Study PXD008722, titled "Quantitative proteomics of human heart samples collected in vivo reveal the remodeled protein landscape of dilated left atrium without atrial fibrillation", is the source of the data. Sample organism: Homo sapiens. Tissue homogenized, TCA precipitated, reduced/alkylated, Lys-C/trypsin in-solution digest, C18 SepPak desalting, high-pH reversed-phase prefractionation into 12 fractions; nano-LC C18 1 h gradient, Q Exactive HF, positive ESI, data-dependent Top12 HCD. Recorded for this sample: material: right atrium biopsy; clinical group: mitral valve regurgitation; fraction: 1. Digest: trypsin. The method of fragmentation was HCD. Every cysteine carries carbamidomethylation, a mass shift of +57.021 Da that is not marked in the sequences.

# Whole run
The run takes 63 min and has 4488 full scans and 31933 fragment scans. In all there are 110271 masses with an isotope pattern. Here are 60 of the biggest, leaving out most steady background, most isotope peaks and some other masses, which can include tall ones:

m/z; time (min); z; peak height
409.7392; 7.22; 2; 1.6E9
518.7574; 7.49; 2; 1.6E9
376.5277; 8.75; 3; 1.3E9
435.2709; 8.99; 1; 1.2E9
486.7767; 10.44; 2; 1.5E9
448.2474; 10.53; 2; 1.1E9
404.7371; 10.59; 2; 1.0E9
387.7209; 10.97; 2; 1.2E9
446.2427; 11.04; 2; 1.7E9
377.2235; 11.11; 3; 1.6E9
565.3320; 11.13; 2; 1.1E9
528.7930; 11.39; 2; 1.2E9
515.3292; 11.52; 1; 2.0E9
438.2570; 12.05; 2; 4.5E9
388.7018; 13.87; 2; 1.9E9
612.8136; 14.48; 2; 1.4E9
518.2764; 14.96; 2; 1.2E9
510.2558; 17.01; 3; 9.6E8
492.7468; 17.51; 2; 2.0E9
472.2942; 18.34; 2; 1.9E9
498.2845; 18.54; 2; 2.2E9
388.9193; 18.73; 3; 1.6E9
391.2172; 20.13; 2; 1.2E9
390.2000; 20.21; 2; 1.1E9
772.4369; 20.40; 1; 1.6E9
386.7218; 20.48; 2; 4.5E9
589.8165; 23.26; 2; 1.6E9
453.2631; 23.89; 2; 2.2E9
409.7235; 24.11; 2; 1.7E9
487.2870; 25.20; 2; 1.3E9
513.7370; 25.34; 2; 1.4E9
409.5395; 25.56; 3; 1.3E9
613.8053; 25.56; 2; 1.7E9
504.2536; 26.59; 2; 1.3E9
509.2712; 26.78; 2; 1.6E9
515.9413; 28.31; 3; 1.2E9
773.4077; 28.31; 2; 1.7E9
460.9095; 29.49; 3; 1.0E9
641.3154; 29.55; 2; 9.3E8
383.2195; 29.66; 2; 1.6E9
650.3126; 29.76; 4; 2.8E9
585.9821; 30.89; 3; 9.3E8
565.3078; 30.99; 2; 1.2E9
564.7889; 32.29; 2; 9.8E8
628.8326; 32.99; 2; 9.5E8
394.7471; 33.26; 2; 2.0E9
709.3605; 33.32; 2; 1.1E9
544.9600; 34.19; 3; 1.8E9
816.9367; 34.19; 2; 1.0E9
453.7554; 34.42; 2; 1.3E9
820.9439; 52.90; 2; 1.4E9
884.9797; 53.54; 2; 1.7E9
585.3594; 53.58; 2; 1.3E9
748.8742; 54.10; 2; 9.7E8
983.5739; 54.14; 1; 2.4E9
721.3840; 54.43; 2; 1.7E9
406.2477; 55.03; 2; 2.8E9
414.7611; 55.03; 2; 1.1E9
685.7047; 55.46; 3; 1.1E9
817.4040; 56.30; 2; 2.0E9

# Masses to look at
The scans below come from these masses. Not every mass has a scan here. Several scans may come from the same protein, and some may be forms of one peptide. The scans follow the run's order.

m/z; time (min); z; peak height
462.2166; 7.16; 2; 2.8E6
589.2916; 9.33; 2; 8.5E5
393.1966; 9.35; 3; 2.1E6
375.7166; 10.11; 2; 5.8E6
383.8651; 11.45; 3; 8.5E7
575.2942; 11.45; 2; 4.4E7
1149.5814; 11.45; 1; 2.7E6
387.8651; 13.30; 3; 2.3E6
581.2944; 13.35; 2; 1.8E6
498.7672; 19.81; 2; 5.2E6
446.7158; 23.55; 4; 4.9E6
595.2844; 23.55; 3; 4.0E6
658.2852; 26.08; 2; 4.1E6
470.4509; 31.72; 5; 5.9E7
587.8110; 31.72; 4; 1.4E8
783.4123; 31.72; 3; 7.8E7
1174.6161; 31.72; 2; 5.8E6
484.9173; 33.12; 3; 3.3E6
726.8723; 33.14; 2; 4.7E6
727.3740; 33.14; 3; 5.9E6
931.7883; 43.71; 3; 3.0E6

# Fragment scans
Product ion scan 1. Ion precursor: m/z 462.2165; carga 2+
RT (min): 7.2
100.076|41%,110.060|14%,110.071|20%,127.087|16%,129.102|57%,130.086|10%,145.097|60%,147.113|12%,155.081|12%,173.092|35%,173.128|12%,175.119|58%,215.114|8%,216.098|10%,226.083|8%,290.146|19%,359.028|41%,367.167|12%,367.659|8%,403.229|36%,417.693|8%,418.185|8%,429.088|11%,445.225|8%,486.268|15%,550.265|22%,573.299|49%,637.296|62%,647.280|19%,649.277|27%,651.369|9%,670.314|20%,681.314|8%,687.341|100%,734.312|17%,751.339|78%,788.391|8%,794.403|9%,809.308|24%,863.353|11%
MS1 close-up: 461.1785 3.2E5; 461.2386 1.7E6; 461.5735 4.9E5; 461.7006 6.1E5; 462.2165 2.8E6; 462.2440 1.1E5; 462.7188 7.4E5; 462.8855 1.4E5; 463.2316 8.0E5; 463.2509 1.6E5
Fragment assignments: [(175.119, "y1 +R"), (290.146, "y2 +D"), (403.229, "y3 +I"), (550.265, "y4 +M[+15.9949]"), (637.296, "y5 +S"), (751.339, "y6 +N"), (173.092, "b2 +AT"), (486.268, "y4-CH4SO"), (573.299, "y5-CH4SO"), (687.341, "y6-CH4SO"), (734.312, "y6-NH3"), (367.167, "y6-H2O²⁺"), (367.659, "y6-NH3²⁺"), (788.391, "y7-CH4SO"), (417.693, "y7-H2O²⁺"), (418.185, "y7-NH3²⁺"), (155.081, "b2-H2O"), (145.097, "a2"), (216.098, "internal-TN")]
Possible sequences:
1. ATNSM[+15.9949]IDR [high, 99%]
Protein: Neural cell adhesion molecule L1 (L1CAM, P32004)

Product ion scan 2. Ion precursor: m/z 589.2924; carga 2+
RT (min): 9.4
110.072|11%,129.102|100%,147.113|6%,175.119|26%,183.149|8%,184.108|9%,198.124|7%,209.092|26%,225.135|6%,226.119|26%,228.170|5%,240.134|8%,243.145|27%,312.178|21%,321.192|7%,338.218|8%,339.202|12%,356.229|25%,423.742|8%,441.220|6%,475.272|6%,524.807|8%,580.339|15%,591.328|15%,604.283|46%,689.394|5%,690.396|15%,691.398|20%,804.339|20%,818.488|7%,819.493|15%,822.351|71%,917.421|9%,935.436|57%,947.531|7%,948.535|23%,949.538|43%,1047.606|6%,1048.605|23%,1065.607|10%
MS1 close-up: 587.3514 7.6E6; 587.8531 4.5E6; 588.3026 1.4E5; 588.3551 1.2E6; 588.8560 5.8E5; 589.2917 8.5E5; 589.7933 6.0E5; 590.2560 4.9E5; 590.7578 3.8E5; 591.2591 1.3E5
Fragment assignments: [(175.119, "y1 +R"), (312.178, "y2 +H"), (441.220, "y3 +E"), (604.283, "y4 +Y"), (822.351, "y5 +W[+31.9898]"), (935.436, "y6 +I"), (243.145, "b2 +NK"), (356.229, "b3 +I"), (804.339, "y5-H2O"), (917.421, "y6-H2O"), (225.135, "b2-H2O"), (226.119, "b2-NH3"), (338.218, "b3-H2O"), (339.202, "b3-NH3"), (110.072, "Imm-H")]
Possible sequences:
1. NKIW[+31.9898]YEHR [fairly high, 90%]
Protein: Isocitrate dehydrogenase [NADP], mitochondrial (IDH2, P48735)

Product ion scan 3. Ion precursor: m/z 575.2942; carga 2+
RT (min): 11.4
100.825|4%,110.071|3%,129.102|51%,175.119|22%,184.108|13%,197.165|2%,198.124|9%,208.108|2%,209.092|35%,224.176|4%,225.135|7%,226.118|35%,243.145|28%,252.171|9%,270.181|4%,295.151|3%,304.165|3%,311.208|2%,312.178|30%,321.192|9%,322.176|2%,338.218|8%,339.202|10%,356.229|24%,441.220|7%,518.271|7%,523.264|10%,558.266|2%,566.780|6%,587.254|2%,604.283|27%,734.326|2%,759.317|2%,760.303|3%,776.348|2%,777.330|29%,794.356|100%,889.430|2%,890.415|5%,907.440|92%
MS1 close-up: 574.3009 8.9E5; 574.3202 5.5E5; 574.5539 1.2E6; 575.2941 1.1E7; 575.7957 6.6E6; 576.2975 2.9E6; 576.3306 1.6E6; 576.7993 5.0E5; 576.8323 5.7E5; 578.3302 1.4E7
Against scan 2, the neutral mass is about 28.00 Da lighter. Recurring here: that scan's b2, b3, y1, y2, y3 and y4. Shifted by that mass: scan 2's y5 to 794.356, y6 to 907.440.
Fragment assignments: [(175.119, "y1 +R"), (312.178, "y2 +H"), (441.220, "y3 +E"), (604.283, "y4 +Y"), (794.356, "y5 +W[+3.9949]"), (907.440, "y6 +I"), (518.271, "y7²⁺ +K"), (243.145, "b2 +NK"), (356.229, "b3 +I"), (295.151, "y2-NH3"), (587.254, "y4-NH3"), (776.348, "y5-H2O"), (777.330, "y5-NH3"), (889.430, "y6-H2O"), (890.415, "y6-NH3"), (225.135, "b2-H2O"), (226.118, "b2-NH3"), (338.218, "b3-H2O"), (339.202, "b3-NH3"), (566.780, "p-NH3²⁺"), (304.165, "internal-IW[+3.9949]"), (110.071, "Imm-H")]
Possible sequences:
1. NKIW[+3.9949]YEHR [fairly high, 90%]
Protein: Isocitrate dehydrogenase [NADP], mitochondrial (IDH2, P48735)

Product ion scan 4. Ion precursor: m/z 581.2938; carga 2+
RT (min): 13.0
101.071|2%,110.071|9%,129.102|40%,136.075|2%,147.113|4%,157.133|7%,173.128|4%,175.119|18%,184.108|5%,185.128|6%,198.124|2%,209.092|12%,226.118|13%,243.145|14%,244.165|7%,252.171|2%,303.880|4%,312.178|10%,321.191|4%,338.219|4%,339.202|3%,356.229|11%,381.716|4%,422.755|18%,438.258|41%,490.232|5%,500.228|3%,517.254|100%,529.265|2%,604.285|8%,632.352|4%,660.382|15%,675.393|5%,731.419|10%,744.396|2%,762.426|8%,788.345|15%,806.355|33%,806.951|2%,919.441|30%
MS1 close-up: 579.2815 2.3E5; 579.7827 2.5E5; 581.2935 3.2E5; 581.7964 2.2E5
Compared with scan 3, this peptide measures about 12.00 Da heavier. Recurring here: that scan's b2, b3, y1, y2 and y4. Shifted by that mass: scan 3's y5 to 806.355, y6 to 919.441.
Fragment assignments: [(175.119, "y1 +R"), (312.178, "y2 +H"), (604.285, "y4 +YE"), (806.355, "y5 +W[+15.9949]"), (919.441, "y6 +I"), (243.145, "b2 +NK"), (356.229, "b3 +I"), (788.345, "y5-H2O"), (226.118, "b2-NH3"), (338.219, "b3-H2O"), (339.202, "b3-NH3"), (110.071, "Imm-H"), (136.075, "Imm-Y")]
Possible sequences:
1. NKIW[+15.9949]YEHR [fairly high, 90%]
Protein: Isocitrate dehydrogenase [NADP], mitochondrial (IDH2, P48735)

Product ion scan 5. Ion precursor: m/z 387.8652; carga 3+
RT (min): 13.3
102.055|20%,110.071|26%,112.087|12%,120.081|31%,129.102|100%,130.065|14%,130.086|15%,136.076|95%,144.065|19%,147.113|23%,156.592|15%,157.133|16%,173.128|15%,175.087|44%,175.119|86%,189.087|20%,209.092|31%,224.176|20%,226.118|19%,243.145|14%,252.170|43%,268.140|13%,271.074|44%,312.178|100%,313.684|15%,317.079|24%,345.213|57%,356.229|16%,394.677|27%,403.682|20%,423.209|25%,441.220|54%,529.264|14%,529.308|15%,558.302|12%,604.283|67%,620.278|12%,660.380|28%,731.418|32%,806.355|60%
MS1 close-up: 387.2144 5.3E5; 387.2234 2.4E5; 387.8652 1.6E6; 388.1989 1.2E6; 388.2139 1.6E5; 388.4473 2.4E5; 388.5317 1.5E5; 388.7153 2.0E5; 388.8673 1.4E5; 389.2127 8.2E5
Same neutral mass as scan 4, at another charge and at about the same time. Shared peaks include that scan's b2, b3, y1, y2, y4 and y5.
Fragment assignments: [(175.119, "y1 +R"), (312.178, "y2 +H"), (156.592, "y2²⁺"), (441.220, "y3 +E"), (604.283, "y4 +Y"), (806.355, "y5 +W[+15.9949]"), (403.682, "y5²⁺"), (243.145, "b2 +NK"), (356.229, "b3 +I"), (558.302, "b4 +W[+15.9949]"), (423.209, "y3-H2O"), (394.677, "y5-H2O²⁺"), (226.118, "b2-NH3"), (102.055, "Imm-E"), (110.071, "Imm-H"), (112.087, "Imm-R-NH3"), (136.076, "Imm-Y")]
Possible sequences:
1. NKIW[+15.9949]YEHR [fairly high, 90%]
Protein: Isocitrate dehydrogenase [NADP], mitochondrial (IDH2, P48735)

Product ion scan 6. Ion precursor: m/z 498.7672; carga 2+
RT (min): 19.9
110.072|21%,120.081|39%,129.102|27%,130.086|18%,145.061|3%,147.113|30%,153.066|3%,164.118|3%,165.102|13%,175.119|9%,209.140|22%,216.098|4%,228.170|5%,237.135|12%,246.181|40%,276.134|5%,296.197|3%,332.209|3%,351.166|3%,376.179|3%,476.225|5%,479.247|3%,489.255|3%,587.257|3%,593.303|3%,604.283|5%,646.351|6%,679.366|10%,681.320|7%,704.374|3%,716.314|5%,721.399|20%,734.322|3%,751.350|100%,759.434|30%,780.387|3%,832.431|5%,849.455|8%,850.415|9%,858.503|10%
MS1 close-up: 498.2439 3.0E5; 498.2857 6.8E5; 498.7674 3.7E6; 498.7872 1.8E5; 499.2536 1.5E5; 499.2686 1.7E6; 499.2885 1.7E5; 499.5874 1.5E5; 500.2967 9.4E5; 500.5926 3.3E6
Fragment assignments: [(147.113, "y1 +K"), (246.181, "y2 +V"), (721.399, "y6"), (849.455, "y7 +Q"), (276.134, "b2 +FQ"), (489.255, "b4 +GR"), (751.350, "b6 +FD"), (376.179, "b6²⁺"), (850.415, "b7 +V"), (129.102, "y1-H2O"), (130.086, "y1-NH3"), (228.170, "y2-H2O"), (704.374, "y6-NH3"), (832.431, "y7-NH3"), (734.322, "b6-NH3"), (476.225, "internal-GRFD"), (120.081, "Imm-F")]
Possible sequences:
1. FQGRFDVK [high, 99%]
Protein: Sodium/potassium-transporting ATPase subunit beta-1 (ATP1B1, P05026)

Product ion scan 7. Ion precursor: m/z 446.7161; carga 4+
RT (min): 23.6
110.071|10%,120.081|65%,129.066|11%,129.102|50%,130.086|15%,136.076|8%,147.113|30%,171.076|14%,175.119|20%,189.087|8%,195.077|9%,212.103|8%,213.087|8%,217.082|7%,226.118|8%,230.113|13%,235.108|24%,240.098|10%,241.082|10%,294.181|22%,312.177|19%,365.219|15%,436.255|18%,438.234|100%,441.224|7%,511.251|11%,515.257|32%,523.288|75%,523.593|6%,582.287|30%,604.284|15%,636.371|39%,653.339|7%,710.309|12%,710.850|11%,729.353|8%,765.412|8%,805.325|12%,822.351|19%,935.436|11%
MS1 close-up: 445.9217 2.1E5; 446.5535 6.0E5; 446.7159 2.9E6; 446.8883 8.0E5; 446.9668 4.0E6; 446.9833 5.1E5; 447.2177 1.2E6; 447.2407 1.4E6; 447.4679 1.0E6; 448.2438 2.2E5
Relative to scan 2, this peptide measures about 606.27 Da heavier. Shared peaks include scan 2's y1, y2, y3, y4, y5 and y6.
Fragment assignments: [(175.119, "y1 +R"), (312.177, "y2 +H"), (441.224, "y3 +E"), (604.284, "y4 +Y"), (822.351, "y5 +W[+31.9898]"), (935.436, "y6 +I"), (653.339, "y9²⁺ +KNK"), (710.850, "y10²⁺ +D"), (217.082, "b2 +TD"), (805.325, "y5-NH3"), (189.087, "a2"), (110.071, "Imm-H"), (120.081, "Imm-F"), (136.076, "Imm-Y")]
Possible sequences:
1. TDFDKNKIW[+31.9898]YEHR [fairly high, 90%]
Protein: Isocitrate dehydrogenase [NADP], mitochondrial (IDH2, P48735)

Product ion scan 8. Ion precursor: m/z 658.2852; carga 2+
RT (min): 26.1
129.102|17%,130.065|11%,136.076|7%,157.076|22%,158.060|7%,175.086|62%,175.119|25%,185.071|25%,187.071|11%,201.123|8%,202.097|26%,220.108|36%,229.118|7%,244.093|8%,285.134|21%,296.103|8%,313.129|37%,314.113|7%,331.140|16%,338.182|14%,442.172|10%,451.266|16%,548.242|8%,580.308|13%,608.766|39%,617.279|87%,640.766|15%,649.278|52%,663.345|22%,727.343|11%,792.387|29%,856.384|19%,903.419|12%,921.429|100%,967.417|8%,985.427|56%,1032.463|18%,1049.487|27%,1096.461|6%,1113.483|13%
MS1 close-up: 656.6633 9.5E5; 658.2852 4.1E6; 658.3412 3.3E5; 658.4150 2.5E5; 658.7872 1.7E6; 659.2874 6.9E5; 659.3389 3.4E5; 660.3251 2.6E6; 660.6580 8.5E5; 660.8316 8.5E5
Fragment assignments: [(175.119, "y1 +R"), (338.182, "y2 +Y"), (451.266, "y3 +L"), (580.308, "y4 +E"), (727.343, "y5 +M[+15.9949]"), (856.384, "y6 +E"), (985.427, "y7 +E"), (1113.483, "y8 +Q"), (331.140, "b2 +W[+15.9949]Q"), (663.345, "y5-CH4SO"), (792.387, "y6-CH4SO"), (921.429, "y7-CH4SO"), (967.417, "y7-H2O"), (1049.487, "y8-CH4SO"), (1096.461, "y8-NH3"), (548.242, "y8-H2O²⁺"), (313.129, "b2-H2O"), (314.113, "b2-NH3"), (442.172, "b3-H2O"), (175.086, "a1"), (649.278, "p-H2O²⁺"), (136.076, "Imm-Y")]
Possible sequences:
1. W[+15.9949]QEEM[+15.9949]ELYR [fairly high, 90%]
Protein: Apolipoprotein A-I (APOA1, P02647)

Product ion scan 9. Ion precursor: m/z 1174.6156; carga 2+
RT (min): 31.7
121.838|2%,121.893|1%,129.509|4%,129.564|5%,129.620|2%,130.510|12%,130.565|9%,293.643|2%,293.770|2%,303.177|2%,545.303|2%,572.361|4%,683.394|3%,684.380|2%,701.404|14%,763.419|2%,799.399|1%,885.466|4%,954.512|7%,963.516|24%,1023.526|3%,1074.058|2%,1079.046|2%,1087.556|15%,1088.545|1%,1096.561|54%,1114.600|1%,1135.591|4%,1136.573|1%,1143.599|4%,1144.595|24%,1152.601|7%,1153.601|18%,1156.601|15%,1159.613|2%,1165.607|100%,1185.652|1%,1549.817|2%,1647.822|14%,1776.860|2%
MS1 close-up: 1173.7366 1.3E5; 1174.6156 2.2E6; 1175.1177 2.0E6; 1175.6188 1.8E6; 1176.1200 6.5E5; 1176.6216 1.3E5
Fragment assignments: [(303.177, "y2 +QR"), (572.361, "y4 +LR"), (701.404, "y5 +E"), (963.516, "y16²⁺"), (763.419, "b7"), (1114.600, "b10 +THL"), (1185.652, "b11 +A"), (1647.822, "b15"), (1776.860, "b16 +E"), (1023.526, "b18²⁺ +LR"), (1087.556, "b19²⁺ +Q"), (683.394, "y5-H2O"), (684.380, "y5-NH3"), (799.399, "y6-NH3"), (954.512, "y16-H2O²⁺"), (1079.046, "b19-NH3²⁺"), (1165.607, "p-H2O²⁺")]
Possible sequences:
1. AHVDALRTHLAPYSDELRQR [fairly high, 90%]
Protein: Apolipoprotein A-I (APOA1, P02647)

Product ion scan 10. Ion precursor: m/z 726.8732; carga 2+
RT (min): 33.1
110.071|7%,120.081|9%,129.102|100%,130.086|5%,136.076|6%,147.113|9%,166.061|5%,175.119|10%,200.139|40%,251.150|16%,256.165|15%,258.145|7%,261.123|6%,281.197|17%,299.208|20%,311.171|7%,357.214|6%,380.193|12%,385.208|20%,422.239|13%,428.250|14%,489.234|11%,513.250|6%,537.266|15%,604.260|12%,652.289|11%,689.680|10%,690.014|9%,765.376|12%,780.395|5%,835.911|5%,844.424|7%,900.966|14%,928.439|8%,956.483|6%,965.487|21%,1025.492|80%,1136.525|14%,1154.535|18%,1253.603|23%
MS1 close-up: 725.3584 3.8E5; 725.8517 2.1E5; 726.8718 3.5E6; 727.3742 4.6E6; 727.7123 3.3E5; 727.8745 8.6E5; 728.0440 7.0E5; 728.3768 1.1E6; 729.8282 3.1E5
Fragment assignments: [(147.113, "y1 +K"), (422.239, "y3 +FQ"), (537.266, "y4 +D"), (652.289, "y5 +D"), (765.376, "y6 +L"), (928.439, "y7 +Y"), (1025.492, "y8 +P"), (513.250, "y8²⁺"), (1154.535, "y9 +Q[+0.9840]"), (1253.603, "y10 +V"), (200.139, "b2 +AK"), (299.208, "b3 +V"), (428.250, "b4 +Q[+0.9840]"), (129.102, "y1-H2O"), (130.086, "y1-NH3"), (258.145, "y2-NH3"), (1136.525, "y9-H2O"), (281.197, "b3-H2O"), (261.123, "internal-PY"), (357.214, "internal-KVQ[+0.9840]"), (489.234, "internal-VQ[+0.9840]PY"), (604.260, "internal-PYLDD"), (120.081, "Imm-F"), (136.076, "Imm-Y")]
Possible sequences:
1. AKVQ[+0.9840]PYLDDFQK [high, 99%]
Protein: Apolipoprotein A-I (APOA1, P02647)

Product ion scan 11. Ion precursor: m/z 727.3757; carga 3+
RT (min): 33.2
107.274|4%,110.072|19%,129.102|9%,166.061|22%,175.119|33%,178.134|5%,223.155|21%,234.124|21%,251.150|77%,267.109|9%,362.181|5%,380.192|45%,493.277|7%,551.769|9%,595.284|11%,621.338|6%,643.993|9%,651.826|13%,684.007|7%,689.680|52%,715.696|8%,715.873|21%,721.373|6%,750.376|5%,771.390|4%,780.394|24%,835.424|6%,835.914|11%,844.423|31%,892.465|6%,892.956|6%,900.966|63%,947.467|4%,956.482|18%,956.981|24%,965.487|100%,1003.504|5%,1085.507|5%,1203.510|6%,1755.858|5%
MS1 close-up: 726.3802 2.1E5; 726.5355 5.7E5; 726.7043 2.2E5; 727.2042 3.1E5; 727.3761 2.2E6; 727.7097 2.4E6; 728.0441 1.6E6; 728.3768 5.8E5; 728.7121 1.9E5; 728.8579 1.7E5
Fragment assignments: [(175.119, "y1 +R"), (551.769, "y9²⁺"), (595.284, "y10²⁺ +S"), (651.826, "y11²⁺ +L"), (715.873, "y12²⁺ +K"), (780.394, "y13²⁺ +E"), (844.423, "y14²⁺ +Q"), (900.966, "y15²⁺ +L"), (965.487, "y16²⁺ +E"), (643.993, "y16³⁺"), (689.680, "y17³⁺ +H"), (251.150, "b2 +LH"), (380.192, "b3 +E"), (493.277, "b4 +L"), (621.338, "b5 +Q"), (750.376, "b6 +E"), (1003.504, "b17²⁺"), (1085.507, "y9-NH3"), (771.390, "y13-H2O²⁺"), (835.424, "y14-H2O²⁺"), (835.914, "y14-NH3²⁺"), (956.482, "y16-H2O²⁺"), (956.981, "y16-NH3²⁺"), (362.181, "b3-H2O"), (223.155, "a2"), (721.373, "p-H2O³⁺"), (267.109, "internal-HE"), (110.072, "Imm-H")]
Possible sequences:
1. LHELQEKLSPLGEEMRDR [high, 99%]
Protein: Apolipoprotein A-I (APOA1, P02647)

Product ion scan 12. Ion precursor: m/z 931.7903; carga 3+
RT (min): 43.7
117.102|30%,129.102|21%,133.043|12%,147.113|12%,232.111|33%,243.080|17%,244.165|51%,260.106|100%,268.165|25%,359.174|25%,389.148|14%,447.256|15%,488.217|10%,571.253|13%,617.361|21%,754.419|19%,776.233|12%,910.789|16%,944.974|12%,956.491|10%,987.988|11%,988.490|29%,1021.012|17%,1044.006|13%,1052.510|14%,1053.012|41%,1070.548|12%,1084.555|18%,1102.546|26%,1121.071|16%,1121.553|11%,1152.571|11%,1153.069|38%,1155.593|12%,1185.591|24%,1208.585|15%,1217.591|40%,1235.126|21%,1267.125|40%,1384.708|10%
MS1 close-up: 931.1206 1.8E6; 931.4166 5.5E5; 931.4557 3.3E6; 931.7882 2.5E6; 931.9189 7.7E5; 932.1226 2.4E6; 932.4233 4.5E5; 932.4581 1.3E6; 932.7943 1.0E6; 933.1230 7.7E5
Fragment assignments: [(147.113, "y1 +K"), (447.256, "y4 +SNV"), (617.361, "y6 +GL"), (754.419, "y7 +H"), (1084.555, "y10 +GCI"), (1155.593, "y11 +A"), (987.988, "y19²⁺"), (1052.510, "y20²⁺ +E"), (1152.571, "y22²⁺ +TV"), (260.106, "b2 +VC"), (359.174, "b3 +V"), (488.217, "b4 +E"), (129.102, "y1-H2O"), (1044.006, "y20-NH3²⁺"), (1208.585, "y23-NH3²⁺"), (571.253, "b5-H2O"), (232.111, "a2"), (389.148, "internal-CVE"), (133.043, "Imm-C(cam)"), (988.490, "y19²⁺ M+1"), (1053.012, "y20²⁺ M+1"), (1153.069, "y22²⁺ M+1")]
Possible sequences:
1. VCVETVESGAM[+15.9949]TKDLAGCIHGLSNVK selected as M+2 [fairly high, 90%]
Protein: Isocitrate dehydrogenase [NADP], mitochondrial (IDH2, P48735)

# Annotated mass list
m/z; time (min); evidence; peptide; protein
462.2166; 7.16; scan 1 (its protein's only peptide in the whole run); ATNSM[+15.9949]IDR; L1CAM (rests on one peptide)
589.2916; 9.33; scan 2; NKIW[+31.9898]YEHR; IDH2
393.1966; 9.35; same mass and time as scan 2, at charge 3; NKIW[+31.9898]YEHR; IDH2
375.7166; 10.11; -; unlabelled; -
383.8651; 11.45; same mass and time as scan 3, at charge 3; NKIW[+3.9949]YEHR; IDH2
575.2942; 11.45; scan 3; NKIW[+3.9949]YEHR; IDH2
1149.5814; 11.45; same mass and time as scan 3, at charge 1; NKIW[+3.9949]YEHR; IDH2
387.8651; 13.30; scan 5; NKIW[+15.9949]YEHR; IDH2
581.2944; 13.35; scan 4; NKIW[+15.9949]YEHR; IDH2
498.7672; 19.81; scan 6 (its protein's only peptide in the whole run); FQGRFDVK; ATP1B1 (rests on one peptide)
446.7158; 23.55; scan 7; TDFDKNKIW[+31.9898]YEHR; IDH2
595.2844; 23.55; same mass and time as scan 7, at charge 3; TDFDKNKIW[+31.9898]YEHR; IDH2
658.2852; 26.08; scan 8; W[+15.9949]QEEM[+15.9949]ELYR; APOA1
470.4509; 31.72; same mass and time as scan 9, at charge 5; AHVDALRTHLAPYSDELRQR; APOA1
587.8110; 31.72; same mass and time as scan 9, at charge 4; AHVDALRTHLAPYSDELRQR; APOA1
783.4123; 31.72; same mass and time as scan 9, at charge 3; AHVDALRTHLAPYSDELRQR; APOA1
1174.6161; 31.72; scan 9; AHVDALRTHLAPYSDELRQR; APOA1
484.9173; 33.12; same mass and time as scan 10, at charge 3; AKVQ[+0.9840]PYLDDFQK; APOA1
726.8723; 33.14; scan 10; AKVQ[+0.9840]PYLDDFQK; APOA1
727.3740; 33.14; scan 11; LHELQEKLSPLGEEMRDR; APOA1
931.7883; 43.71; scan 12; VCVETVESGAM[+15.9949]TKDLAGCIHGLSNVK selected as M+2; IDH2

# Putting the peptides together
- Scans 2, 3, 4, 5, 7 and 12: 3 peptides of Isocitrate dehydrogenase [NADP], mitochondrial (IDH2, P48735). These scans cover residues 276-288 and 401-426 of its 452 residues.
- Scans 8, 9, 10 and 11: 4 peptides of Apolipoprotein A-I (APOA1, P02647). These scans cover residues 119-130, 132-140, 158-175 and 178-197 of its 267 residues.